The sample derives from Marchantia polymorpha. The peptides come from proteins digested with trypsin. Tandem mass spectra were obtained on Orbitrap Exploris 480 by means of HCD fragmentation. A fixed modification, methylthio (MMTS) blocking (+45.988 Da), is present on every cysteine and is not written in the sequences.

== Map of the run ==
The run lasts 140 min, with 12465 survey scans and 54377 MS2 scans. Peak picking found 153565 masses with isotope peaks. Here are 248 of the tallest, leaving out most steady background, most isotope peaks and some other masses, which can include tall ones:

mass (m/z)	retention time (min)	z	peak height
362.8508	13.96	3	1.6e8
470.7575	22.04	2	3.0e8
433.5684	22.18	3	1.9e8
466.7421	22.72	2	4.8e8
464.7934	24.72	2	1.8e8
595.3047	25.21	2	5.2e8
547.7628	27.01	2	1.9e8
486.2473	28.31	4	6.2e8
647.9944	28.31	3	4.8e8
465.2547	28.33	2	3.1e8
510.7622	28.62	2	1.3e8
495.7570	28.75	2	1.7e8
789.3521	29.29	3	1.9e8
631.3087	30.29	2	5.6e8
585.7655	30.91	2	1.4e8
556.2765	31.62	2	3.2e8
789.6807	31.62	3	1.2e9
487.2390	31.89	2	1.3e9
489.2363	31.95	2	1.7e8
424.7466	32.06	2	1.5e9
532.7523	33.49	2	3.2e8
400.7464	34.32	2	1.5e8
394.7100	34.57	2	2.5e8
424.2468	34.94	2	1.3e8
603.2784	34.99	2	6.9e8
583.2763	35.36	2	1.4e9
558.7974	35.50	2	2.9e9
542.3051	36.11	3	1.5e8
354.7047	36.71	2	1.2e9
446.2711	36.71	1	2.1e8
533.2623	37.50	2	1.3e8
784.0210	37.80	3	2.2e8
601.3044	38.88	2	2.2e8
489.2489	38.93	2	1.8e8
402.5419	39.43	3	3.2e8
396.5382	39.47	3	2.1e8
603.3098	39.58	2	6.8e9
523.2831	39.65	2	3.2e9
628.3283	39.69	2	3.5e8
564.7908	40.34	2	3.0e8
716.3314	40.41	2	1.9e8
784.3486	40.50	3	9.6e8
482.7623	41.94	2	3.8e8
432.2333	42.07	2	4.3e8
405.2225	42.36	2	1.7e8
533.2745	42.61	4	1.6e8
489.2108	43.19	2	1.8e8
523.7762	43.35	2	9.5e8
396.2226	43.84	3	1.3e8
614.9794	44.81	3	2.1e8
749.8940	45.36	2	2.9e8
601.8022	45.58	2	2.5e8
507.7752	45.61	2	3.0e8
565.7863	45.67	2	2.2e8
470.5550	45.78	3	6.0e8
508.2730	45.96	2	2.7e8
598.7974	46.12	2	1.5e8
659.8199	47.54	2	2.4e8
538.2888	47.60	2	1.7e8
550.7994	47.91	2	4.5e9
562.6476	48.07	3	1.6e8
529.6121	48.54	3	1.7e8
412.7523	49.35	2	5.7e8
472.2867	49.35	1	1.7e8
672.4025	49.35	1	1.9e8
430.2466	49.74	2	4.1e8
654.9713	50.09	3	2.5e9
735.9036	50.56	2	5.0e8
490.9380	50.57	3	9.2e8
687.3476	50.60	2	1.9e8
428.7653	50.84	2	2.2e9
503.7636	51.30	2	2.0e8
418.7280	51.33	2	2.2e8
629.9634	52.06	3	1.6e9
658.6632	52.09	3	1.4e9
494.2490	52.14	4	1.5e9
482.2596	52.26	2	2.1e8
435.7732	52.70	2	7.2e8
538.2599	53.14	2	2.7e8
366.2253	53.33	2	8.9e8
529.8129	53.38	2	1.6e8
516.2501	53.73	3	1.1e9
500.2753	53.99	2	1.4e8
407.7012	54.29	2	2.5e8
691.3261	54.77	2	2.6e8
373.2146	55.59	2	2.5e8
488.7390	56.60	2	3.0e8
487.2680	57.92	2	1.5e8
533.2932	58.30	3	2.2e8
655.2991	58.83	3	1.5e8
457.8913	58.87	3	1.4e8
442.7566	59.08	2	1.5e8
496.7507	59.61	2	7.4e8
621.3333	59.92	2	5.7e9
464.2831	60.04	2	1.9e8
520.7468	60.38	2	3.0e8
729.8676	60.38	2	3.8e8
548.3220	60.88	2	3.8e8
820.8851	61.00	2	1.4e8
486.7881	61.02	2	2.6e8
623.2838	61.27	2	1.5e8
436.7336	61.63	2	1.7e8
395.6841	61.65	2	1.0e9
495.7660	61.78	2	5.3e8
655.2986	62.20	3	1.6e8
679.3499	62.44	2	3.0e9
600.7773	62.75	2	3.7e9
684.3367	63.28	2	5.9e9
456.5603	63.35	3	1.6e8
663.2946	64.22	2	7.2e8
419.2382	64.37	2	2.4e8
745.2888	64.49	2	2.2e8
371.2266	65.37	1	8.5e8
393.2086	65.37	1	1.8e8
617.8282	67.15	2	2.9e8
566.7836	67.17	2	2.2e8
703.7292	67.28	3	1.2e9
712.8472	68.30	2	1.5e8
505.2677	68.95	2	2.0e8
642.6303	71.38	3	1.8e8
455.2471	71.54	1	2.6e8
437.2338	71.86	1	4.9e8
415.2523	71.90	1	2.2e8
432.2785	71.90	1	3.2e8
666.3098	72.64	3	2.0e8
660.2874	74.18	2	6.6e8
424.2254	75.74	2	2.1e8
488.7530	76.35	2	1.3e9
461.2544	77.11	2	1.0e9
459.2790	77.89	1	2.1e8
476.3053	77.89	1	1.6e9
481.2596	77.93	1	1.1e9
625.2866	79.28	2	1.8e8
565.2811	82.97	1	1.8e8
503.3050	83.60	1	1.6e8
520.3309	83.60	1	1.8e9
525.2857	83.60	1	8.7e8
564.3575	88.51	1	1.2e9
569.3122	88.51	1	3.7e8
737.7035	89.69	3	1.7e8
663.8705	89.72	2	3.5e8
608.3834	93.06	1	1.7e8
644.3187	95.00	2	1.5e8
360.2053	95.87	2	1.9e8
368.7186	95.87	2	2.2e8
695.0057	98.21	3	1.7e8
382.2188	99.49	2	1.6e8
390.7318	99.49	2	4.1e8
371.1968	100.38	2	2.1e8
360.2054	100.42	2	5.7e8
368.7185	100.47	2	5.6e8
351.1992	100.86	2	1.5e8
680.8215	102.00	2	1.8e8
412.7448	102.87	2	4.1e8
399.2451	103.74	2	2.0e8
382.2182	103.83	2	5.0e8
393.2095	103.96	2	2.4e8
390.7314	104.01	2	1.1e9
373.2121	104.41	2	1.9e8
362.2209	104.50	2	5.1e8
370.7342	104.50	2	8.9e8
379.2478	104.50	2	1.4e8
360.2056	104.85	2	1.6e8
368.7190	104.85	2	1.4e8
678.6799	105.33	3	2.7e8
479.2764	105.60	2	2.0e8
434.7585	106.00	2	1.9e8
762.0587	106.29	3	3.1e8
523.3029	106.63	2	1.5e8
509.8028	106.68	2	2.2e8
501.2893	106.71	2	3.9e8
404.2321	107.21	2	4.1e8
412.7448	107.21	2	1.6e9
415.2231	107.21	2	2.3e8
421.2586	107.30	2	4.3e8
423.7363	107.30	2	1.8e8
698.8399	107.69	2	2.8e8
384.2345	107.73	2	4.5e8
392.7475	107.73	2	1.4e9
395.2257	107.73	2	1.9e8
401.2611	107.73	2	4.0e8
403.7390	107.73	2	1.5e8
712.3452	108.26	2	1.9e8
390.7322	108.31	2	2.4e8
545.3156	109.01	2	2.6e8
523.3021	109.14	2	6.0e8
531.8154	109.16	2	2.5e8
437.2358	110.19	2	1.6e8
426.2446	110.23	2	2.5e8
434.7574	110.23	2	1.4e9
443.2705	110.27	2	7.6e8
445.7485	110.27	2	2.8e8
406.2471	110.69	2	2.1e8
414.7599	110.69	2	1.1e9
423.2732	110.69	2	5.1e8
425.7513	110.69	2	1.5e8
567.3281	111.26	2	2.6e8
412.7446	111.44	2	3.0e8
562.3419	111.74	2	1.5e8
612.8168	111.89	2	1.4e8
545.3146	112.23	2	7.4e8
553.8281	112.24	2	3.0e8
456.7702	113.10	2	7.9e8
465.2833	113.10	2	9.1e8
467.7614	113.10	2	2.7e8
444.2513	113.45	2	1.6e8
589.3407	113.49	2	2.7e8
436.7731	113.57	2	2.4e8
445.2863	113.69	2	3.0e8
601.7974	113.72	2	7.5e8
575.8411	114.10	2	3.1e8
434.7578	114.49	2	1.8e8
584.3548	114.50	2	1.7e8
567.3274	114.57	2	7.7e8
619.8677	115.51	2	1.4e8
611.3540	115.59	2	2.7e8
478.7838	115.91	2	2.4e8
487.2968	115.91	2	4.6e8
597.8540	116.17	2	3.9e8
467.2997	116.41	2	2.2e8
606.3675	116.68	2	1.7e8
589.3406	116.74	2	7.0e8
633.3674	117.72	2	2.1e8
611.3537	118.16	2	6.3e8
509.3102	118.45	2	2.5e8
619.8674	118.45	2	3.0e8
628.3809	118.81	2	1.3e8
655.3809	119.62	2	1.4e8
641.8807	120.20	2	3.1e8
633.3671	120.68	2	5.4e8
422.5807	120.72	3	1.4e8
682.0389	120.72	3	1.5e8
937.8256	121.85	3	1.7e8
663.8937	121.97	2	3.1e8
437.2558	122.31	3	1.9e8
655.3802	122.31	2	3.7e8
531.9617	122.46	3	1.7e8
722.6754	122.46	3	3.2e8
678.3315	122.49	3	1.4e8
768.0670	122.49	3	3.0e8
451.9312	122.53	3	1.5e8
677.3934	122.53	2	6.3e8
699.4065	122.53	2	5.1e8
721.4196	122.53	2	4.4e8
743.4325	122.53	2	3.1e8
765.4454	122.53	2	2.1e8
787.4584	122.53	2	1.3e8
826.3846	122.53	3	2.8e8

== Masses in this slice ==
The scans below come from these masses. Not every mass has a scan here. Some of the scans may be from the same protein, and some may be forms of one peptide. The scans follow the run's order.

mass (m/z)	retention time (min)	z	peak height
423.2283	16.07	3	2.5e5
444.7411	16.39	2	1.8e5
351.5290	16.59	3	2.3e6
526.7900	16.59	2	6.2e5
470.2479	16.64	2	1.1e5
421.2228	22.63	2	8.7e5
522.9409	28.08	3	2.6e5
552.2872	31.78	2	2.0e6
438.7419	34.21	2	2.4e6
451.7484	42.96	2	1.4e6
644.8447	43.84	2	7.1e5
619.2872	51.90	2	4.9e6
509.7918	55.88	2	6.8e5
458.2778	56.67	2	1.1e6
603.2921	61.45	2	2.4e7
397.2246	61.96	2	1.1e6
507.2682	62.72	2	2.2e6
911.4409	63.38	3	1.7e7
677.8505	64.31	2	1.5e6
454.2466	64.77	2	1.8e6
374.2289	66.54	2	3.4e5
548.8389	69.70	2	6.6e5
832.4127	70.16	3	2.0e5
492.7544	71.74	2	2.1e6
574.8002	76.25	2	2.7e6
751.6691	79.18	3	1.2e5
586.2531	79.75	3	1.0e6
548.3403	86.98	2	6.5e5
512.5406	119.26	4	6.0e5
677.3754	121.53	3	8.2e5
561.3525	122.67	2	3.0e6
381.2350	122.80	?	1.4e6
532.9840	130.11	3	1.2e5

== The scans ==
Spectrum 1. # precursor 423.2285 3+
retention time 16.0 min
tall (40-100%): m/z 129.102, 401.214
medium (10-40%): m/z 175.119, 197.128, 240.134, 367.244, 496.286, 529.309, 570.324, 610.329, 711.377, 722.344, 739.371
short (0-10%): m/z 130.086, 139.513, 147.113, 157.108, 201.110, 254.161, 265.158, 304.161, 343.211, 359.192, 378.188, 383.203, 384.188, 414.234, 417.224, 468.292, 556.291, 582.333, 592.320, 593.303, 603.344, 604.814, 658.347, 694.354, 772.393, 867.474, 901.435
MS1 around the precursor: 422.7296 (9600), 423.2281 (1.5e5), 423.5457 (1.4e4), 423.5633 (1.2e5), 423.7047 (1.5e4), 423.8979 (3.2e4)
Ions assigned: 175.12: y1+ +R; 304.16: y2+ +E; 401.21: y3+ +P; 201.11: y3++; 529.31: y4+ +K; 265.16: y4++; 658.35: y5+ +E; 772.39: y6+ +N; 901.44: y7+ +E; 556.29: y9++ +PL; 254.16: b2+ +RP; 367.24: b3+ +L; 496.29: b4+ +E; 610.33: b5+ +N; 739.37: b6+ +E; 867.47: b7+ +K; 157.11: y1-H2O+; 383.20: y3-H2O+; 384.19: y3-NH3+; 378.19: y6-NH3++; 240.13: b4-NH3++; 592.32: b5-H2O+; 593.30: b5-NH3+; 722.34: b6-NH3+; 468.29: a4+; 582.33: a5+; 711.38: a6+; 417.22: prec-H2O+++
Candidate: RPLENEKPER - 0.99
Source protein: Uncharacterized protein (AXG93_4472s1020, A0A176VGU2)

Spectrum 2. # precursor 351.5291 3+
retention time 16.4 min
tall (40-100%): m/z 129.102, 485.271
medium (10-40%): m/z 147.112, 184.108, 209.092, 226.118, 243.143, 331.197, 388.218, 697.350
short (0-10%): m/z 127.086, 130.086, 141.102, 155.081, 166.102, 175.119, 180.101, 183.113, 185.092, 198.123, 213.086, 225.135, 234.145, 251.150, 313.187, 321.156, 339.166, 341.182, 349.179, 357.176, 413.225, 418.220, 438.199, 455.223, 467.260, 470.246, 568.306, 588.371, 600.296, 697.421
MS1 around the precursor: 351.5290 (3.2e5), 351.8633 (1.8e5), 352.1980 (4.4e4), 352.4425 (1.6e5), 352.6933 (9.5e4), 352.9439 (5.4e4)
Ions assigned: 147.11: y1+ +K; 234.15: y2+ +S; 331.20: y3+ +P; 166.10: y3++; 388.22: y4+ +G; 485.27: y5+ +P; 243.14: y5++; 600.30: y6+ +D; 697.35: y7+ +P; 349.18: y7++; 413.23: y8++ +K; 470.25: y9++ +N; 568.31: b5+; 129.10: y1-H2O+; 130.09: y1-NH3+; 313.19: y3-H2O+; 467.26: y5-H2O+; 127.09: int PG-CO; 155.08: int PG; 185.09: int PS; 213.09: int PD; 339.17: int PGPS; 341.18: int KPD; 455.22: int NKPD
Candidate: INKPDPGPSK - 0.99
Source protein: Uncharacterized protein (AXG93_2997s1090, A0A176VSB4)

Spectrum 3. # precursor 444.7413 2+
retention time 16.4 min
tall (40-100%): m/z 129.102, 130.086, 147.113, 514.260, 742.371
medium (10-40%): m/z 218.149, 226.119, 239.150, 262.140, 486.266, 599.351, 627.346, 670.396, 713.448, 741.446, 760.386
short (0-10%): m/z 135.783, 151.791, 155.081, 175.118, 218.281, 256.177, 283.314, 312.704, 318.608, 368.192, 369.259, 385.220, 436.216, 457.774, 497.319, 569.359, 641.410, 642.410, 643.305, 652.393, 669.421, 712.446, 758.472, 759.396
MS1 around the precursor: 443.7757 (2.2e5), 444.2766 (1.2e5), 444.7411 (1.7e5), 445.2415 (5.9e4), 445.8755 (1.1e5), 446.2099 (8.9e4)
Ions assigned: 147.11: y1+ +K; 262.14: y2+ +D; 256.18: b2+ +VR; 385.22: b3+ +E; 514.26: b4+ +E; 627.35: b5+ +L; 742.37: b6+ +D; 129.10: y1-H2O+; 130.09: y1-NH3+; 239.15: b2-NH3+; 368.19: b3-NH3+; 486.27: a4+; 599.35: a5+
Candidate: VREELDK - 0.85; anything else - 0.15
Source protein: RRM domain-containing protein (Mp_7g14510, A0AAF6BZK4)

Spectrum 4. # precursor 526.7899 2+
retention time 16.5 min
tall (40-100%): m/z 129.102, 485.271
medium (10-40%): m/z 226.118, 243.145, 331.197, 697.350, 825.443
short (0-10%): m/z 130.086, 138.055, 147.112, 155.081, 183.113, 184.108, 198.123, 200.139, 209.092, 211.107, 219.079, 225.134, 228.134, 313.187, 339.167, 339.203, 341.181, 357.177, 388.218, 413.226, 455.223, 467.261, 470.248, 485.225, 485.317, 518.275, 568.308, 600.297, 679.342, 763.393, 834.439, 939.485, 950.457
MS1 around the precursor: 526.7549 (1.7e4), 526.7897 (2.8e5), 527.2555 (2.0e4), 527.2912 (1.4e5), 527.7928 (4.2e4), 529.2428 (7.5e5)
The same neutral mass as scan 2, at another charge and at about the same time. Recurring here: scan 2's y1+, y3+, y4+, y5+, y6+, y7+, y8++ and y9++.
Ions assigned: 147.11: y1+ +K; 331.20: y3+ +PS; 388.22: y4+ +G; 485.27: y5+ +P; 600.30: y6+ +D; 697.35: y7+ +P; 825.44: y8+ +K; 413.23: y8++; 939.49: y9+ +N; 470.25: y9++; 228.13: b2+ +IN; 568.31: b5+ +KPD; 129.10: y1-H2O+; 130.09: y1-NH3+; 313.19: y3-H2O+; 467.26: y5-H2O+; 679.34: y7-H2O+; 211.11: b2-NH3+; 339.20: b3-NH3+; 200.14: a2+; 518.28: prec-NH3++; 155.08: int PG; 243.15: int NK; 339.17: int PGPS; 341.18: int KPD; 455.22: int NKPD
Candidate: INKPDPGPSK - 0.99
Source protein: Uncharacterized protein (AXG93_2997s1090, A0A176VSB4)

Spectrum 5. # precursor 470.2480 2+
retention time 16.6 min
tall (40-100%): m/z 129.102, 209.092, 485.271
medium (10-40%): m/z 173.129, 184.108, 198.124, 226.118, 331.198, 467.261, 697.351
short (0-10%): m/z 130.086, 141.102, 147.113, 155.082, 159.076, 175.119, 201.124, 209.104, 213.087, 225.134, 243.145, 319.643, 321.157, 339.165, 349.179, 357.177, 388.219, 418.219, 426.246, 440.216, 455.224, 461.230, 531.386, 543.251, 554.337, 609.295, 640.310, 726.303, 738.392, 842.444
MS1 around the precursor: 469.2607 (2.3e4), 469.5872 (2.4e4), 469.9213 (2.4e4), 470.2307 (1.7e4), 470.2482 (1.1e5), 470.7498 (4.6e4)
Relative to scan 4, this peptide measures about 113.08 Da lighter. Recurring here: that scan's y1+, y3+, y4+, y5+ and y7+. Shifted by that mass: that scan's b5+ to 455.22 (b4+ here).
Ions assigned: 147.11: y1+ +K; 331.20: y3+ +PS; 388.22: y4+ +G; 485.27: y5+ +P; 697.35: y7+ +PD; 349.18: y7++; 243.15: b2+ +NK; 455.22: b4+ +PD; 609.30: b6+ +PG; 129.10: y1-H2O+; 130.09: y1-NH3+; 467.26: y5-H2O+; 225.13: b2-H2O+; 226.12: b2-NH3+; 155.08: int PG; 213.09: int PD; 339.17: int PGPS
Candidate: NKPDPGPSK - 0.99
Source protein: Uncharacterized protein (AXG93_2997s1090, A0A176VSB4)

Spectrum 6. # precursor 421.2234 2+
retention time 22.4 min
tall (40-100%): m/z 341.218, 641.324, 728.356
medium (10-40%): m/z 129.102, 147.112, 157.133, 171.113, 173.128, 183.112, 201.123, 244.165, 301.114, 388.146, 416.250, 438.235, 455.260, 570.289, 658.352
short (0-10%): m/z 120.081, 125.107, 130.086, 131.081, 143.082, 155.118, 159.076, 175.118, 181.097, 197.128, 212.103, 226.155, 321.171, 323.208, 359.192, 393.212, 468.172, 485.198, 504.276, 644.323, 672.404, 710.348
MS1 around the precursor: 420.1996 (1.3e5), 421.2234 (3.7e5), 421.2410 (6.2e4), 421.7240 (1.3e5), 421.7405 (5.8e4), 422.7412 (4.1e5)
Ions assigned: 147.11: y1+ +K; 244.17: y2+ +P; 341.22: y3+ +P; 455.26: y4+ +N; 570.29: y5+ +D; 641.32: y6+ +A; 728.36: y7+ +S; 201.12: b2+ +LS; 129.10: y1-H2O+; 130.09: y1-NH3+; 226.16: y2-H2O+; 323.21: y3-H2O+; 438.24: y4-NH3+; 710.35: y7-H2O+; 183.11: b2-H2O+; 173.13: a2+; 131.08: int SA-CO; 159.08: int SA; 212.10: int NP; 301.11: int ADN; 388.15: int SADN
Candidate: LSADNPPK - 0.99
Source protein: C2 domain-containing protein (Mp_5g20900, A0AAF6BKJ5)

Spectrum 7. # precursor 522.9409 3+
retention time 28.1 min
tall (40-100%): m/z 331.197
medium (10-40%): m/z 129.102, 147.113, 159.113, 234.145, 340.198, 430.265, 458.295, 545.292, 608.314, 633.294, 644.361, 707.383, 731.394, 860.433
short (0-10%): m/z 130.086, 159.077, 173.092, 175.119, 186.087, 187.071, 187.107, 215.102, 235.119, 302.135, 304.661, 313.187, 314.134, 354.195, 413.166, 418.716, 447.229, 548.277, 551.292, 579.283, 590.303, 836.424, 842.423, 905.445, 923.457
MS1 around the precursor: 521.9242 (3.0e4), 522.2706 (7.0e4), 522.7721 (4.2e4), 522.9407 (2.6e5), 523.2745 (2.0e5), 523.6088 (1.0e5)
Ions assigned: 147.11: y1+ +K; 234.15: y2+ +S; 331.20: y3+ +P; 430.27: y4+ +V; 545.29: y5+ +D; 644.36: y6+ +V; 731.39: y7+ +S; 860.43: y8+ +E; 551.29: b5+; 608.31: b6+ +G; 304.66: b6++; 707.38: b7+ +V; 354.20: b7++; 836.42: b8+ +E; 418.72: b8++; 923.46: b9+ +S; 129.10: y1-H2O+; 130.09: y1-NH3+; 313.19: y3-H2O+; 842.42: y8-H2O+; 590.30: b6-H2O+; 905.45: b9-H2O+; 159.08: int TG; 159.11: int SV-CO; 187.11: int SV; 215.10: int VD; 235.12: int PH; 302.14: int SVD
Candidate: KPHSTGVESVDVPSK - 0.99
Source protein: Uncharacterized protein (AXG93_4472s1020, A0A176VGU2)

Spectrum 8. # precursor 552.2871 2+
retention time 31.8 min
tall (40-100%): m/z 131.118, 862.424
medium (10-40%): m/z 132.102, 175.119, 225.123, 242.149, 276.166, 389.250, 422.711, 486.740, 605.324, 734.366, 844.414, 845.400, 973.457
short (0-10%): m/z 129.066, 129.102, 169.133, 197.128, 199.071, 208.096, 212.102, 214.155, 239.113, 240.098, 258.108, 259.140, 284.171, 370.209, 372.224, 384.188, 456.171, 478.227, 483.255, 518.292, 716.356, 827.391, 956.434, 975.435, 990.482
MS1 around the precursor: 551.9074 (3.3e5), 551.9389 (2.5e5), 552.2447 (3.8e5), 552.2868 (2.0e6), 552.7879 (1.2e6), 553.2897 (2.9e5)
Ions assigned: 175.12: y1+ +R; 276.17: y2+ +T; 389.25: y3+ +I; 518.29: y4+ +E; 605.32: y5+ +S; 734.37: y6+ +E; 862.42: y7+ +Q; 990.48: y8+ +Q; 242.15: b2+ +LQ; 370.21: b3+ +Q; 259.14: y2-NH3+; 372.22: y3-NH3+; 716.36: y6-H2O+; 844.41: y7-H2O+; 845.40: y7-NH3+; 422.71: y7-H2O++; 973.46: y8-NH3+; 486.74: y8-H2O++; 225.12: b2-NH3+; 214.16: a2+; 240.10: int QE-H2O; 258.11: int QE
Candidate: LQQESEITR - 0.99
Source protein: BRO1 domain-containing protein (Mp_3g15580, A0AAF6B155)

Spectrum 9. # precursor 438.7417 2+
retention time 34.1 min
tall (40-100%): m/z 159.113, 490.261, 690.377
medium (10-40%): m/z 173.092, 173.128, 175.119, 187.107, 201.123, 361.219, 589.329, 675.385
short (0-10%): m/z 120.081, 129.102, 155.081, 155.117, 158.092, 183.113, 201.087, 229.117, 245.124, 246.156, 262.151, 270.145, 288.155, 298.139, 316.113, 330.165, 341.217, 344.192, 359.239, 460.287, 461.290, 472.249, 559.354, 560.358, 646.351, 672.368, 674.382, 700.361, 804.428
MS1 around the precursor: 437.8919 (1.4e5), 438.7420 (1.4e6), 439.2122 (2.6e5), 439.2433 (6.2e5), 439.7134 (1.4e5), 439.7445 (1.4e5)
Ions assigned: 175.12: y1+ +R; 262.15: y2+ +S; 361.22: y3+ +V; 490.26: y4+ +E; 589.33: y5+ +V; 690.38: y6+ +T; 187.11: b2+ +SV; 288.16: b3+ +T; 158.09: y1-NH3+; 245.12: y2-NH3+; 344.19: y3-NH3+; 472.25: y4-H2O+; 672.37: y6-H2O+; 270.15: b3-H2O+; 159.11: a2+; 173.13: int VT-CO; 183.11: int VT-H2O; 201.12: int VT; 229.12: int VE; 330.17: int TVE
Candidate: SVTVEVSR - 0.99
Source protein: Small ribosomal subunit protein uS17c (AXG93_115s1400, A0A176W5W3)

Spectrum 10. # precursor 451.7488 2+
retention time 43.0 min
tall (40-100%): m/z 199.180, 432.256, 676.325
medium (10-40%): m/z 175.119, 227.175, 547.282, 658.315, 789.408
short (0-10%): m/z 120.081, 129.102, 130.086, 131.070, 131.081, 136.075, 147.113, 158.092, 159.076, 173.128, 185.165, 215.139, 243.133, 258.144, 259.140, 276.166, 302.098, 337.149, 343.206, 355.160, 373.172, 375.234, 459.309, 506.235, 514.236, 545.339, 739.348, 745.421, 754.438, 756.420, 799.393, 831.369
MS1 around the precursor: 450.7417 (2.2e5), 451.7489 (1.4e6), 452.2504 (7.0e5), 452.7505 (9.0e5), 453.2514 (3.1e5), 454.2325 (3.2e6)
Ions assigned: 175.12: y1+ +R; 276.17: y2+ +T; 375.23: y3+ +V; 432.26: y4+ +G; 547.28: y5+ +D; 676.33: y6+ +E; 789.41: y7+ +L; 227.18: b2+ +LL; 158.09: y1-NH3+; 259.14: y2-NH3+; 658.32: y6-H2O+; 199.18: a2+; 215.14: int LE-CO; 243.13: int LE; 258.14: int GVT; 302.10: int EDG; 373.17: int DGVT
Candidate: LLEDGVTR - 0.99
Source protein: Uncharacterized protein (AXG93_3911s1410, A0A176W340)

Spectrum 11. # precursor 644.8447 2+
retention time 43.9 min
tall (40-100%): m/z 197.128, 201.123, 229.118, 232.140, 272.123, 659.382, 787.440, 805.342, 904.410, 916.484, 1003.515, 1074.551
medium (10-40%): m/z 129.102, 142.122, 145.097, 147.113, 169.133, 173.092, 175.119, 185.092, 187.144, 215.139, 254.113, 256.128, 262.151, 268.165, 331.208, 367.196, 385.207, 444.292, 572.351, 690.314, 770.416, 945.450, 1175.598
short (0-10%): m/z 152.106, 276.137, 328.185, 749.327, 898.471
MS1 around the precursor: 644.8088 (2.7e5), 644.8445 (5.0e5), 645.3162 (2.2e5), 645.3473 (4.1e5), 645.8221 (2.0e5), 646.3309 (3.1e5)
Ions assigned: 175.12: y1+ +R; 232.14: y2+ +G; 331.21: y3+ +V; 444.29: y4+ +I; 572.35: y5+ +Q; 659.38: y6+ +S; 787.44: y7+ +Q; 916.48: y8+ +E; 1003.52: y9+ +S; 1074.55: y10+ +A; 1175.60: y11+ +T; 215.14: b2+ +LT; 770.42: y7-NH3+; 898.47: y8-H2O+; 197.13: b2-H2O+; 268.17: b3-H2O+; 187.14: a2+; 145.10: int TA-CO; 173.09: int TA
Candidate: LTASEQSQIVGR - 0.99
Source protein: Uncharacterized protein (AXG93_4027s1260, A0A176W5U7)

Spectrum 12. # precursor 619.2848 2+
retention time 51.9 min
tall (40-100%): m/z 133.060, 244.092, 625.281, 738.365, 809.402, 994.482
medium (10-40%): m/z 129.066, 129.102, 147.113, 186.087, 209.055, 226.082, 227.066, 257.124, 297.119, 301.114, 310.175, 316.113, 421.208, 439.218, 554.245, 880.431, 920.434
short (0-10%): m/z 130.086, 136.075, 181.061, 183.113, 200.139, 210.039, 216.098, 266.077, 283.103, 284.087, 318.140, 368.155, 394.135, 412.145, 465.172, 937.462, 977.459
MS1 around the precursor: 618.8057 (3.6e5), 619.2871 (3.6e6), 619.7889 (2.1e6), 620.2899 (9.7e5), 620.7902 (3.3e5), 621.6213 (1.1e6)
Ions assigned: 147.11: y1+ +K; 310.18: y2+ +Y; 439.22: y3+ +E; 554.25: y4+ +D; 625.28: y5+ +A; 738.37: y6+ +L; 809.40: y7+ +A; 937.46: y8+ +Q; 994.48: y9+ +G; 244.09: b2+ +DQ; 301.11: b3+ +G; 129.10: y1-H2O+; 130.09: y1-NH3+; 421.21: y3-H2O+; 920.43: y8-NH3+; 977.46: y9-NH3+; 226.08: b2-H2O+; 227.07: b2-NH3+; 283.10: b3-H2O+; 284.09: b3-NH3+; 412.15: b4-NH3+; 216.10: a2+; 186.09: int QG; 257.12: int GQA; 316.11: int ADE; 136.08: immonium Y
Candidate: DQGQALADEYK - 0.99
Source protein: a variant or close relative of Uncharacterized protein (AXG93_2997s1090, A0A176VSB4)

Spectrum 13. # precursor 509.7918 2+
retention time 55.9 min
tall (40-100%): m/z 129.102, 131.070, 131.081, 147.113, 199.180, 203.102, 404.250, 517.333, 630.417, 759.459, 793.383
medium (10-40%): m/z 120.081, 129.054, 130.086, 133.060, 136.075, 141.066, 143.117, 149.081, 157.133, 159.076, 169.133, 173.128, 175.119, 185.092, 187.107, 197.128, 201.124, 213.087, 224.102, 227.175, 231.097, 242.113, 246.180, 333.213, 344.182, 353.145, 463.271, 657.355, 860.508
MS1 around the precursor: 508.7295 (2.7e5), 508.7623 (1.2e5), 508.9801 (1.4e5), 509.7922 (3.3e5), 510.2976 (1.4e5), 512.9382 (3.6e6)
Ions assigned: 147.11: y1+ +K; 246.18: y2+ +V; 333.21: y3+ +S; 404.25: y4+ +A; 517.33: y5+ +I; 630.42: y6+ +L; 759.46: y7+ +E; 860.51: y8+ +T; 159.08: b2+ +GT; 129.10: y1-H2O+; 130.09: y1-NH3+; 141.07: b2-H2O+; 242.11: b3-H2O+; 131.08: a2+; 185.09: int TT-H2O; 187.11: int SV; 199.18: int LI-CO; 203.10: int TT; 213.09: int TE-H2O; 227.18: int LI; 231.10: int TE; 344.18: int TEL
Candidate: GTTELIASVK - 0.99
Source protein: BSD domain-containing protein (AXG93_2839s1440, A0A176VDN7)

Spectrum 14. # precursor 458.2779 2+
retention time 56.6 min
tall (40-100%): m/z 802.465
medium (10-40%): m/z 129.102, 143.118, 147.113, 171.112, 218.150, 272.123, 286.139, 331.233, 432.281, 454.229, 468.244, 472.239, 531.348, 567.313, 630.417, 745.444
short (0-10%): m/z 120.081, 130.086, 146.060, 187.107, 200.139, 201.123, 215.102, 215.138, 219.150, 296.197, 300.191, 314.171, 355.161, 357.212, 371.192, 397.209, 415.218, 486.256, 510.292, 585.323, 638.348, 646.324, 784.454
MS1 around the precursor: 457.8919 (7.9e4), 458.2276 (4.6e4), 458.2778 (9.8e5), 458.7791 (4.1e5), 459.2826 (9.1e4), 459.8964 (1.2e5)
Ions assigned: 147.11: y1+ +K; 218.15: y2+ +A; 331.23: y3+ +L; 432.28: y4+ +T; 531.35: y5+ +V; 630.42: y6+ +V; 745.44: y7+ +D; 802.47: y8+ +G; 171.11: b2+ +IG; 286.14: b3+ +D; 585.32: b6+ +VVT; 129.10: y1-H2O+; 130.09: y1-NH3+; 200.14: y2-H2O+; 201.12: y2-NH3+; 784.45: y8-H2O+; 567.31: b6-H2O+; 143.12: a2+; 187.11: int DV-CO; 215.10: int DV; 215.14: int TL; 272.12: int GDV; 300.19: int VVT; 314.17: int DVV; 371.19: int GDVV; 415.22: int DVVT
Candidate: IGDVVTLAK - 0.99
Source protein: Small ribosomal subunit protein uS17c (AXG93_115s1400, A0A176W5W3)

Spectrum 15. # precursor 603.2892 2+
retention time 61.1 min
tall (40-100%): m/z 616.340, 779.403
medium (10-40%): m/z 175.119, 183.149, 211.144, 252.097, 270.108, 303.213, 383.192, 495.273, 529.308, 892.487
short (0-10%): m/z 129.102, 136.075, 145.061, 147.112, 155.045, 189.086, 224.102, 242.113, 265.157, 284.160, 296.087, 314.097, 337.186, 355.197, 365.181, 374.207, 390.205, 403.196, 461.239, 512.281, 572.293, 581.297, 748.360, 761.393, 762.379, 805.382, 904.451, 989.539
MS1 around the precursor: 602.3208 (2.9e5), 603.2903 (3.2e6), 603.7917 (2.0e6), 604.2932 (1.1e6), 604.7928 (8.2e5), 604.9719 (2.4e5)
Ions assigned: none made
Candidate: none found

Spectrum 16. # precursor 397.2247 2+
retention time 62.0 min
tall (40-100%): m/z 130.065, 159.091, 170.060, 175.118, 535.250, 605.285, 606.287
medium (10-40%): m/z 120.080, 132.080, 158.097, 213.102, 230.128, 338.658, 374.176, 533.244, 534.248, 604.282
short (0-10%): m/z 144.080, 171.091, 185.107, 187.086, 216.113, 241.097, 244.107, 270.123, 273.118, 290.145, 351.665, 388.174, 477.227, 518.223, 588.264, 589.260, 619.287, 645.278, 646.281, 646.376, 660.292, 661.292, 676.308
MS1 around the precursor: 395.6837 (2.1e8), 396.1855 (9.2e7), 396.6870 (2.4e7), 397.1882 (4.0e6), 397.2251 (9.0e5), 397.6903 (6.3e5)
Ions assigned: 646.38: y6+; 534.25: b5+; 187.09: b2-H2O+; 120.08: immonium F
Candidate: FGEISLK - 0.85; anything else - 0.15
Source protein: Translation initiation factor eIF2B subunit alpha (Mp_1g27840, A0AAF6AV13)

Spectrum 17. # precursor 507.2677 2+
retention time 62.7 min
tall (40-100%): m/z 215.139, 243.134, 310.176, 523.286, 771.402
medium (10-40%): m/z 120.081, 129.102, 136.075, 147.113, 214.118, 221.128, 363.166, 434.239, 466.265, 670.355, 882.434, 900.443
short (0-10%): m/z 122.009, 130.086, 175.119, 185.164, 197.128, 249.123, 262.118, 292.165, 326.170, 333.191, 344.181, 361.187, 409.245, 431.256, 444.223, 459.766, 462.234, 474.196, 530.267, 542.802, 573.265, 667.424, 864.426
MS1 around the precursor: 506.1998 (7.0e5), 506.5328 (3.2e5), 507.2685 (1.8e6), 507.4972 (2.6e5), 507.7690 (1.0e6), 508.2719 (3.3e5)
Ions assigned: 147.11: y1+ +K; 310.18: y2+ +Y; 409.25: y3+ +V; 466.27: y4+ +G; 523.29: y5+ +G; 670.36: y6+ +F; 771.40: y7+ +T; 900.44: y8+ +E; 243.13: b2+ +LE; 344.18: b3+ +T; 129.10: y1-H2O+; 130.09: y1-NH3+; 292.17: y2-H2O+; 882.43: y8-H2O+; 326.17: b3-H2O+; 215.14: a2+; 214.12: int GGV; 221.13: int TF-CO; 249.12: int TF; 262.12: int FGG; 361.19: int FGGV; 363.17: int TFGG; 120.08: immonium F; 136.08: immonium Y
Candidate: LETFGGVYK - 0.99
Source protein: 40S ribosomal protein S7 (AXG93_1175s1600, A0A176VMJ0)

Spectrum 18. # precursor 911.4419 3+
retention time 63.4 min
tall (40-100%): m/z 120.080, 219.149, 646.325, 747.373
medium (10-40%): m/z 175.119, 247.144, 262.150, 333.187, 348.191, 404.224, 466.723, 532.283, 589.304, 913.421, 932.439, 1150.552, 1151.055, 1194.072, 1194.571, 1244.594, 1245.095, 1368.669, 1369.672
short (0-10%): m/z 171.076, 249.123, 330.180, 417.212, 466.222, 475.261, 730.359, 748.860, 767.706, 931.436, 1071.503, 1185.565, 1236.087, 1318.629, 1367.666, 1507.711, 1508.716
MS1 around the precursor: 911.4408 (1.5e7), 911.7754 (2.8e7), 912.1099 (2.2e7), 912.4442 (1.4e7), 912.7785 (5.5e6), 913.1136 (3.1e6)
Ions assigned: none made
Candidate: not identified

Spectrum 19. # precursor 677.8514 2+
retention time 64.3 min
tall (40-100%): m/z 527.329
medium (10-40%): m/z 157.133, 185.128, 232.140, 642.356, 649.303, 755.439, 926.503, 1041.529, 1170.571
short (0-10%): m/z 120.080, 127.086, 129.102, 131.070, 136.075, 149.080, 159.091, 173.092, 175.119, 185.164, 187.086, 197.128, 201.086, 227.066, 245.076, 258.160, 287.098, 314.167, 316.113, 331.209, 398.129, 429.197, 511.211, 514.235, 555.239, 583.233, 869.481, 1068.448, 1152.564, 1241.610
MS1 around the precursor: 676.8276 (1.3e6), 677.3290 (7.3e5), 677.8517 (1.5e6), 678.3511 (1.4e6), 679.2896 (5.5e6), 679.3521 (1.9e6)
Ions assigned: 175.12: y1+ +R; 232.14: y2+ +G; 331.21: y3+ +V; 527.33: y5+ +PV; 642.36: y6+ +D; 755.44: y7+ +L; 869.48: y8+ +N; 926.50: y9+ +G; 1041.53: y10+ +D; 1170.57: y11+ +E; 1241.61: y12+ +A; 185.13: b2+ +LA; 314.17: b3+ +E; 429.20: b4+ +D; 1152.56: y11-H2O+; 583.23: b6-NH3+; 157.13: a2+; 173.09: int AE-CO; 197.13: int PV; 201.09: int AE; 227.07: int ED-H2O; 245.08: int ED; 287.10: int DGN; 316.11: int AED
Candidate: LAEDGNLDPVVGR - 0.99
Source protein: Clp R domain-containing protein (Mp_1g02560, A0AAF6AKR9)

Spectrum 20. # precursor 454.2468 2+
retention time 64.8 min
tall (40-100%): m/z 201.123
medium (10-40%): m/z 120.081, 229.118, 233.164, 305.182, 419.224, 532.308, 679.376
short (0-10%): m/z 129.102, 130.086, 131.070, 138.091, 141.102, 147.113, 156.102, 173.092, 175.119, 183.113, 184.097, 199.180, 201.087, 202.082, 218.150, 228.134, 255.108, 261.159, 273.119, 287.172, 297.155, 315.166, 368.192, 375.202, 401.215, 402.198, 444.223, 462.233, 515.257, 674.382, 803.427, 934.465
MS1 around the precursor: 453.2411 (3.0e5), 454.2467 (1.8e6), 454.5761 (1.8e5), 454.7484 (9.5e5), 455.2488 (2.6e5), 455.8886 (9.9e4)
Ions assigned: 147.11: y1+ +K; 218.15: y2+ +A; 305.18: y3+ +S; 419.22: y4+ +N; 532.31: y5+ +I; 679.38: y6+ +F; 229.12: b2+ +DL; 129.10: y1-H2O+; 130.09: y1-NH3+; 287.17: y3-H2O+; 401.22: y4-H2O+; 402.20: y4-NH3+; 201.12: a2+; 202.08: int NS; 228.13: int IN; 233.16: int LF-CO; 255.11: int NSA-H2O; 261.16: int LF; 273.12: int NSA; 297.16: int INS-H2O; 315.17: int INS; 375.20: int FIN; 462.23: int FINS; 120.08: immonium F
Candidate: DLFINSAK - 0.99
Source protein: 40S ribosomal protein S7 (AXG93_1175s1600, A0A176VMJ0)

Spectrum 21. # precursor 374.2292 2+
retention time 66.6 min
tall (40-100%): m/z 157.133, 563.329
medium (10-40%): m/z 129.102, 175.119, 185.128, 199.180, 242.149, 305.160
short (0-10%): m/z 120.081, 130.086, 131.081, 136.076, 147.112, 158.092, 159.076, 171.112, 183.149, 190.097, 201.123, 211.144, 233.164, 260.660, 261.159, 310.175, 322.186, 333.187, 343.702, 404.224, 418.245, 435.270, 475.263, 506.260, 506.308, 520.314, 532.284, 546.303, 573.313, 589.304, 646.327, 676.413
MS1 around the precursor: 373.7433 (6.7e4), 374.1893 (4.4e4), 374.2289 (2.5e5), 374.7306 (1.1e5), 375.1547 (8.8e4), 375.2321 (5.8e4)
Ions assigned: 175.12: y1+ +R; 322.19: y2+ +F; 435.27: y3+ +I; 506.31: y4+ +A; 563.33: y5+ +G; 676.41: y6+ +L; 185.13: b2+ +AL; 242.15: b3+ +G; 158.09: y1-NH3+; 305.16: y2-NH3+; 418.25: y3-NH3+; 546.30: y5-NH3+; 157.13: a2+; 171.11: int LG; 233.16: int IF-CO; 261.16: int IF; 120.08: immonium F
Candidate: ALGAIFR - 0.99
Source protein: C2 domain-containing protein (Mp_5g20900, A0AAF6BKJ5)

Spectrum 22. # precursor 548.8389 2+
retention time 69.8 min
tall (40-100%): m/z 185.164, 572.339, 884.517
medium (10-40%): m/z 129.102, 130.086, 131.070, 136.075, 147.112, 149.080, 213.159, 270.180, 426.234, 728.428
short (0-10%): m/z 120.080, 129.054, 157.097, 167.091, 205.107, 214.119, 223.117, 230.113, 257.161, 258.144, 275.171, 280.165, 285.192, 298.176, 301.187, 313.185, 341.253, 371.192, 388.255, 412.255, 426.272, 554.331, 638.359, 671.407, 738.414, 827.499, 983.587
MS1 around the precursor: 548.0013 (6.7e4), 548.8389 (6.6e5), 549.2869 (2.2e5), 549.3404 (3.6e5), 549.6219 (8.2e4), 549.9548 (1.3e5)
Ions assigned: 147.11: y1+ +K; 275.17: y2+ +Q; 388.26: y3+ +L; 572.34: y5+ +PS; 671.41: y6+ +V; 728.43: y7+ +G; 827.50: y8+ +V; 884.52: y9+ +G; 983.59: y10+ +V; 213.16: b2+ +LV; 270.18: b3+ +G; 426.27: b5+ +VG; 129.10: y1-H2O+; 130.09: y1-NH3+; 257.16: y2-H2O+; 258.14: y2-NH3+; 554.33: y5-H2O+; 185.16: a2+; 157.10: int VG; 214.12: int GVG; 280.17: int PSL-H2O; 298.18: int PSL; 313.19: int VGVG; 426.23: int PSLQ
Candidate: LVGVGVPSLQK - 0.99
Source protein: C2 domain-containing protein (Mp_5g20900, A0AAF6BKJ5)

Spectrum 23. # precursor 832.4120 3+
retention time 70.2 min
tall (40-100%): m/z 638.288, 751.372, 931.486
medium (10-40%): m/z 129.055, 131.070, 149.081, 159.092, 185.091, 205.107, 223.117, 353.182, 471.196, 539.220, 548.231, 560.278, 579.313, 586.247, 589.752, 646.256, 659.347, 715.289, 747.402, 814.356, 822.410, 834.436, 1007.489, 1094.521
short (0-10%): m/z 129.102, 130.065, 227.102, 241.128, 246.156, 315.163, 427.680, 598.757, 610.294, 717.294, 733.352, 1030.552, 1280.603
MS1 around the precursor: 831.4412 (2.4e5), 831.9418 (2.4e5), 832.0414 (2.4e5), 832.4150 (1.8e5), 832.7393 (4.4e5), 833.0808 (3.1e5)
Ions assigned: 579.31: y5+; 747.40: y7+ +PA; 834.44: y8+ +S; 931.49: y9+ +P; 1030.55: y10+ +V; 539.22: b6+; 638.29: b7+ +V; 751.37: b8+ +I; 129.10: y1-H2O+; 610.29: a7+; 185.09: int PS; 227.10: int PE; 315.16: int SAGV; 353.18: int PSPA; 586.25: int PESSGQ
Candidate: ADHSAGVIPESSGQEVPSPAPSFTK - 0.90
Source protein: DUF676 domain-containing protein (AXG93_1520s1230, A0A176VGA8)

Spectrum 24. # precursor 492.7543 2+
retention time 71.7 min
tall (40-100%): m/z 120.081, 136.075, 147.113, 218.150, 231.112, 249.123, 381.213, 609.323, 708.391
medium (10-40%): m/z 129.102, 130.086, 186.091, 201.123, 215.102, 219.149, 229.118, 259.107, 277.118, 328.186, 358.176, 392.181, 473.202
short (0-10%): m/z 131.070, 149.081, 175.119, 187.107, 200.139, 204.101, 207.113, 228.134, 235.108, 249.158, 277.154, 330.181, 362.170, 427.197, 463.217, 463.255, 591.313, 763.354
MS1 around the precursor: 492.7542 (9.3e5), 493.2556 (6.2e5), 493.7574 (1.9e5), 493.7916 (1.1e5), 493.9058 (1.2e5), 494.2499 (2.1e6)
Ions assigned: 147.11: y1+ +K; 218.15: y2+ +A; 381.21: y3+ +Y; 609.32: y5+ +DL; 708.39: y6+ +V; 277.12: b2+ +EF; 129.10: y1-H2O+; 130.09: y1-NH3+; 200.14: y2-H2O+; 201.12: y2-NH3+; 591.31: y5-H2O+; 259.11: b2-H2O+; 358.18: b3-H2O+; 473.20: b4-H2O+; 249.12: a2+; 187.11: int VD-CO; 207.11: int YA-CO; 215.10: int VD; 229.12: int DL; 235.11: int YA; 249.16: int LY-CO; 277.15: int LY; 328.19: int VDL; 362.17: int FVD; 392.18: int DLY; 463.22: int DLYA; 120.08: immonium F; 136.08: immonium Y
Candidate: EFVDLYAK - 0.99
Source protein: L-ascorbate peroxidase (AXG93_17s1060, A0A176VJR4)

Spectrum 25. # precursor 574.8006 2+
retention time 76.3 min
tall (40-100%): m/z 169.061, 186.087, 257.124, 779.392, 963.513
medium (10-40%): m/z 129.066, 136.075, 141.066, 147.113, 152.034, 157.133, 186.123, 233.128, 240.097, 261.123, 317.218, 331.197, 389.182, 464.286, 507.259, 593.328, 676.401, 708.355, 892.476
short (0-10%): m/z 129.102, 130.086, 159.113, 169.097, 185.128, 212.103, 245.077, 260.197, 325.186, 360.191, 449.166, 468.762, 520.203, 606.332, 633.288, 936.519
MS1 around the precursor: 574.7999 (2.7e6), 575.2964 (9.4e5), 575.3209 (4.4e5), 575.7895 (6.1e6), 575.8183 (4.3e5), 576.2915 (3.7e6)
Ions assigned: 147.11: y1+ +K; 260.20: y2+ +I; 317.22: y3+ +G; 464.29: y4+ +F; 593.33: y5+ +E; 708.36: y6+ +D; 779.39: y7+ +A; 892.48: y8+ +L; 963.51: y9+ +A; 186.09: b2+ +GQ; 257.12: b3+ +A; 129.10: y1-H2O+; 130.09: y1-NH3+; 169.06: b2-NH3+; 240.10: b3-NH3+; 157.13: int AL-CO; 185.13: int AL; 245.08: int DE; 449.17: int DEFG
Candidate: GQALADEFGIK - 0.99
Source protein: Uncharacterized protein (AXG93_2997s1090, A0A176VSB4)

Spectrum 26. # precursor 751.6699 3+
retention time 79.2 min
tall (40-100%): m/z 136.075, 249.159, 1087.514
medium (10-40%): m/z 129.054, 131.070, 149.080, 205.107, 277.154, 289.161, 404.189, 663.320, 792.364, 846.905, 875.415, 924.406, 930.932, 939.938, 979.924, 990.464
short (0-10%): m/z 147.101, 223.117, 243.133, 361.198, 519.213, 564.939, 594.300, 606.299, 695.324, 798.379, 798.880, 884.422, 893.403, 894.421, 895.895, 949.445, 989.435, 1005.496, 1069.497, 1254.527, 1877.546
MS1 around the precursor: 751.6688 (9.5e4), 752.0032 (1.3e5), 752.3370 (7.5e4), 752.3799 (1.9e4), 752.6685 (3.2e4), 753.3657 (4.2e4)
Ions assigned: 289.16: y3+ +GGR; 404.19: y4+ +D; 519.21: y5+ +D; 893.40: y9+; 990.46: y10+ +P; 1087.51: y11+ +P; 895.90: y17++; 924.41: y18++ +G; 277.15: b2+ +YL; 1069.50: y11-H2O+; 798.38: y16-H3PO4++; 846.91: y17-H3PO4++; 939.94: y19-H3PO4++; 979.92: y19-H2O++; 249.16: a2+; 243.13: int LE; 136.08: immonium Y; 798.88: y16-H3PO4++ iso1
Candidate: YLEGPPARDS[Phospho]PPGGFIDDGGR - 0.95
Source protein: Uncharacterized protein (AXG93_3911s1410, A0A176W340)

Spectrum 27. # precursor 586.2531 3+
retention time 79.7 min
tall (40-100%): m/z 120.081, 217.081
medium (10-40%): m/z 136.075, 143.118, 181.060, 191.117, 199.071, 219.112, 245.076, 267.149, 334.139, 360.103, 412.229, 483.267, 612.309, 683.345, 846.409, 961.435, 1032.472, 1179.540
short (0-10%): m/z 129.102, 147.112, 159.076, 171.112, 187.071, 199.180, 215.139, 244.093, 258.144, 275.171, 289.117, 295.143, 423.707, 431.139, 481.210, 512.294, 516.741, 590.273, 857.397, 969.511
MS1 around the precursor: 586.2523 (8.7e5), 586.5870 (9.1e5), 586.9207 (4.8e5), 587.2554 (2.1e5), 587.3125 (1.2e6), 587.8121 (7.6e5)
Ions assigned: 147.11: y1+ +K; 275.17: y2+ +Q; 412.23: y3+ +H; 483.27: y4+ +A; 612.31: y5+ +E; 683.35: y6+ +A; 846.41: y7+ +Y; 423.71: y7++; 961.44: y8+ +D; 1032.47: y9+ +A; 516.74: y9++; 1179.54: y10+ +F; 590.27: y10++; 245.08: b2+ +DE; 360.10: b3+ +D; 431.14: b4+ +A; 129.10: y1-H2O+; 258.14: y2-NH3+; 217.08: a2+; 159.08: int DA-CO; 187.07: int DA; 191.12: int AF-CO; 219.11: int AF; 267.15: int FF-CO; 295.14: int FF; 334.14: int DAF; 481.21: int DAFF; 120.08: immonium F; 136.08: immonium Y
Candidate: DEDAFFADYAEAHQK - 0.99
Source protein: L-ascorbate peroxidase (AXG93_17s1060, A0A176VJR4)

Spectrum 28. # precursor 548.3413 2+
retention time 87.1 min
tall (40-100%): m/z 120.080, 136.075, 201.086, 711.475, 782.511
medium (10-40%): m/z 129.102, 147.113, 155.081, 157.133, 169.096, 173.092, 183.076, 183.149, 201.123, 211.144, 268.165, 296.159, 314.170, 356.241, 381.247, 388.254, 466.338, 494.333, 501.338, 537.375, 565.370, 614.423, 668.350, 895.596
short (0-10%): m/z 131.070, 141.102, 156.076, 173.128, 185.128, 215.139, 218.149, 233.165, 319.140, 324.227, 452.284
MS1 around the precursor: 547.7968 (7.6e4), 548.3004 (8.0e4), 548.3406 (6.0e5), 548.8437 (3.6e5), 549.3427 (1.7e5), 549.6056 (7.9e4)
Ions assigned: 147.11: y1+ +K; 218.15: y2+ +A; 388.25: y4+ +GL; 501.34: y5+ +I; 614.42: y6+ +L; 711.48: y7+ +P; 356.24: y7++; 782.51: y8+ +A; 895.60: y9+ +I; 201.09: b2+ +EA; 314.17: b3+ +I; 129.10: y1-H2O+; 201.12: y2-NH3+; 183.08: b2-H2O+; 296.16: b3-H2O+; 173.09: a2+; 141.10: int AP-CO; 157.13: int AI-CO; 169.10: int AP; 183.15: int PL-CO; 185.13: int AI; 211.14: int PL; 324.23: int PLI; 381.25: int PLIG; 494.33: int PLIGL; 565.37: int PLIGLA
Candidate: EAIAPLIGLAK - 0.99
Source protein: C2 domain-containing protein (Mp_5g20900, A0AAF6BKJ5)

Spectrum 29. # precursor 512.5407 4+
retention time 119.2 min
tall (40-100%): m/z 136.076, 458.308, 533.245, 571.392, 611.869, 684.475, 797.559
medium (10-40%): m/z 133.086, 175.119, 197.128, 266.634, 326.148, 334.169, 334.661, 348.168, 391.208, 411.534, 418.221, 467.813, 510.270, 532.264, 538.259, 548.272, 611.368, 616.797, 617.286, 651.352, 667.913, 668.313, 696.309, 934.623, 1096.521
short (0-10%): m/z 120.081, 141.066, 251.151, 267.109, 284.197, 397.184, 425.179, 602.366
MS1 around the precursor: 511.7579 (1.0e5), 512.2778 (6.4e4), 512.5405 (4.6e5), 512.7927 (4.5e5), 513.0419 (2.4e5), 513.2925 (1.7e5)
Ions assigned: 175.12: y1+ +R; 458.31: y4+ +GLL; 571.39: y5+ +L; 684.48: y6+ +L; 797.56: y7+ +L; 934.62: y8+ +H; 467.81: y8++; 611.37: y11++ +GTE; 667.91: y12++ +I; 602.37: y11-H2O++; 418.22: b4-H2O+; 532.26: b5-H2O+; 533.25: b5-NH3+; 266.63: b5-H2O++; 696.31: b6-NH3+; 348.17: b6-H2O++; 616.80: b11-H2O++; 617.29: b11-NH3++; 251.15: int HL; 267.11: int EH; 284.20: int LLG; 425.18: int GTEH; 136.08: immonium Y; 611.87: y11++ iso1
Candidate: QLGHNYIGTEHLLLGLLR - 0.90
Source protein: Clp R domain-containing protein (Mp_1g02560, A0AAF6AKR9)

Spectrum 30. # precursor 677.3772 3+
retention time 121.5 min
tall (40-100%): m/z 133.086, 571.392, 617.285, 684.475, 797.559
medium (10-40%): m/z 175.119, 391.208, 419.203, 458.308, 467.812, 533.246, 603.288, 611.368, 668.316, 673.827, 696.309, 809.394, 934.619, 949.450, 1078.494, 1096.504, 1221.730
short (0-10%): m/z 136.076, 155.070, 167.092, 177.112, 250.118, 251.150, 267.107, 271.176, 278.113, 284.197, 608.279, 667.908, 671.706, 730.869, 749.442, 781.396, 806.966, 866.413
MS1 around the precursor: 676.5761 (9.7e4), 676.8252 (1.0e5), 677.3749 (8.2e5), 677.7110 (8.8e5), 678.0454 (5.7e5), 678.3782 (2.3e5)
Relative to scan 29, this peptide measures about 17.02 Da lighter. The peaks in common include that scan's y4+, y5+, y6+, y7+, y8+, y8++, y11++ and y12++.
Ions assigned: 175.12: y1+ +R; 458.31: y4+ +GLL; 571.39: y5+ +L; 684.48: y6+ +L; 797.56: y7+ +L; 934.62: y8+ +H; 467.81: y8++; 1221.73: y11+ +GTE; 611.37: y11++; 667.91: y12++ +I; 749.44: y13++ +Y; 419.20: b4+; 533.25: b5+ +N; 696.31: b6+ +Y; 809.39: b7+ +I; 866.41: b8+ +G; 1096.50: b10+ +TE; 617.29: b11++ +H; 673.83: b12++ +L; 271.18: y2-NH3+; 949.45: b9-H2O+; 1078.49: b10-H2O+; 608.28: b11-H2O++; 391.21: a4+; 668.32: a6+; 781.40: a7+; 671.71: prec-NH3+++; 250.12: int NY-CO; 251.15: int HL; 267.11: int EH; 278.11: int NY; 284.20: int LLG; 136.08: immonium Y
Candidate: [Gln->pyro-Glu]-QLGHNYIGTEHLLLGLLR - 0.99
Source protein: Clp R domain-containing protein (Mp_1g02560, A0AAF6AKR9)

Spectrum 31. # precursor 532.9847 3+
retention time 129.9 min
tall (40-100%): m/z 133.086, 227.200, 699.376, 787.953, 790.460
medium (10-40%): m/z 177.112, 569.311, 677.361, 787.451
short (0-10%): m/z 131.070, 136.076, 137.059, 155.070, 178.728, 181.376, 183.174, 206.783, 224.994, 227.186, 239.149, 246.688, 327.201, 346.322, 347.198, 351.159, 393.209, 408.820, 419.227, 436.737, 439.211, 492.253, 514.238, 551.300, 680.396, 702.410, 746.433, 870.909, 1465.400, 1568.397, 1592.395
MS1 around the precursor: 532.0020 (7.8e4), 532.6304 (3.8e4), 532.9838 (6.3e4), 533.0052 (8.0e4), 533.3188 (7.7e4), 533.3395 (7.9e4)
Ions assigned: none made
Candidate: unassigned

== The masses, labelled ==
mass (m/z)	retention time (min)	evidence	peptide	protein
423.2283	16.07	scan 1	RPLENEKPER	Uncharacterized protein (A0A176VGU2)
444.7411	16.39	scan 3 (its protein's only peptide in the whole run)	VREELDK	RRM domain-containing protein (A0AAF6BZK4) (rests on one peptide)
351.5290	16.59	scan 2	INKPDPGPSK	Uncharacterized protein (A0A176VSB4)
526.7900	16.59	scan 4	INKPDPGPSK	Uncharacterized protein (A0A176VSB4)
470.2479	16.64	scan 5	NKPDPGPSK	Uncharacterized protein (A0A176VSB4)
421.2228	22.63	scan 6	LSADNPPK	C2 domain-containing protein (A0AAF6BKJ5)
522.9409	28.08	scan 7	KPHSTGVESVDVPSK	Uncharacterized protein (A0A176VGU2)
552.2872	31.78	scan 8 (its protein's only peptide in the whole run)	LQQESEITR	BRO1 domain-containing protein (A0AAF6B155) (rests on one peptide)
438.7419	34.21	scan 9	SVTVEVSR	Small ribosomal subunit protein uS17c (A0A176W5W3)
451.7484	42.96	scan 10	LLEDGVTR	Uncharacterized protein (A0A176W340)
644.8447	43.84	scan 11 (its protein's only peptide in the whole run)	LTASEQSQIVGR	Uncharacterized protein (A0A176W5U7) (rests on one peptide)
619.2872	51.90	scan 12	DQGQALADEYK	a variant or close relative of Uncharacterized protein (A0A176VSB4)
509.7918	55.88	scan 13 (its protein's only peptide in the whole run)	GTTELIASVK	BSD domain-containing protein (A0A176VDN7) (rests on one peptide)
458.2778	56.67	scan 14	IGDVVTLAK	Small ribosomal subunit protein uS17c (A0A176W5W3)
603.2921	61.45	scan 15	unlabelled	-
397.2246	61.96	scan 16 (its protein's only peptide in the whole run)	FGEISLK	Translation initiation factor eIF2B subunit alpha (A0AAF6AV13) (rests on one peptide)
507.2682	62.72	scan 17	LETFGGVYK	40S ribosomal protein S7 (A0A176VMJ0)
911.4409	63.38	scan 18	unlabelled	-
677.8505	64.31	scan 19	LAEDGNLDPVVGR	Clp R domain-containing protein (A0AAF6AKR9)
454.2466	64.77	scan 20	DLFINSAK	40S ribosomal protein S7 (A0A176VMJ0)
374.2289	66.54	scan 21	ALGAIFR	C2 domain-containing protein (A0AAF6BKJ5)
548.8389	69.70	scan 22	LVGVGVPSLQK	C2 domain-containing protein (A0AAF6BKJ5)
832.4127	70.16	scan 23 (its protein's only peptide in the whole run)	ADHSAGVIPESSGQEVPSPAPSFTK	DUF676 domain-containing protein (A0A176VGA8) (rests on one peptide)
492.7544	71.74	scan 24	EFVDLYAK	L-ascorbate peroxidase (A0A176VJR4)
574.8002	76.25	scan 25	GQALADEFGIK	Uncharacterized protein (A0A176VSB4)
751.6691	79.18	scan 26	YLEGPPARDS[Phospho]PPGGFIDDGGR	Uncharacterized protein (A0A176W340)
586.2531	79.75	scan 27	DEDAFFADYAEAHQK	L-ascorbate peroxidase (A0A176VJR4)
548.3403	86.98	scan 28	EAIAPLIGLAK	C2 domain-containing protein (A0AAF6BKJ5)
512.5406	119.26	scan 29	QLGHNYIGTEHLLLGLLR	Clp R domain-containing protein (A0AAF6AKR9)
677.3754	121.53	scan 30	[Gln->pyro-Glu]-QLGHNYIGTEHLLLGLLR	Clp R domain-containing protein (A0AAF6AKR9)
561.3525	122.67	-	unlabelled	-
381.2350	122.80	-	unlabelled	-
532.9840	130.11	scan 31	unlabelled	-

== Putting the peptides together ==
- Scans 1 and 7: 2 peptides of Uncharacterized protein (AXG93_4472s1020, A0A176VGU2). These scans cover residues 660-669 and 736-750 of its 1092 residues.
- Scans 2, 4, 5, 12 and 25: 4 peptides of Uncharacterized protein (AXG93_2997s1090, A0A176VSB4) or of its close relatives.
- Scans 6, 21, 22 and 28: 4 peptides of C2 domain-containing protein (Mp_5g20900, A0AAF6BKJ5). These scans cover residues 731-737, 751-761, 1363-1370 and 1641-1651 of its 2166 residues.
- Scans 9 and 14: 2 peptides of Small ribosomal subunit protein uS17c (AXG93_115s1400, A0A176W5W3). These scans cover residues 145-152 and 180-188 of its 227 residues.
- Scans 10 and 26: 2 peptides of Uncharacterized protein (AXG93_3911s1410, A0A176W340). These scans cover residues 630-650 and 661-668 of its 1273 residues.
- Scans 17 and 20: 2 peptides of 40S ribosomal protein S7 (AXG93_1175s1600, A0A176VMJ0). These scans cover residues 568-575 and 692-700 of its 720 residues.
- Scans 19, 29 and 30: 2 peptides of Clp R domain-containing protein (Mp_1g02560, A0AAF6AKR9). These scans cover residues 201-218 and 279-291 of its 940 residues.
- Scans 24 and 27: 2 peptides of L-ascorbate peroxidase (AXG93_17s1060, A0A176VJR4). These scans cover residues 246-268 of its 273 residues.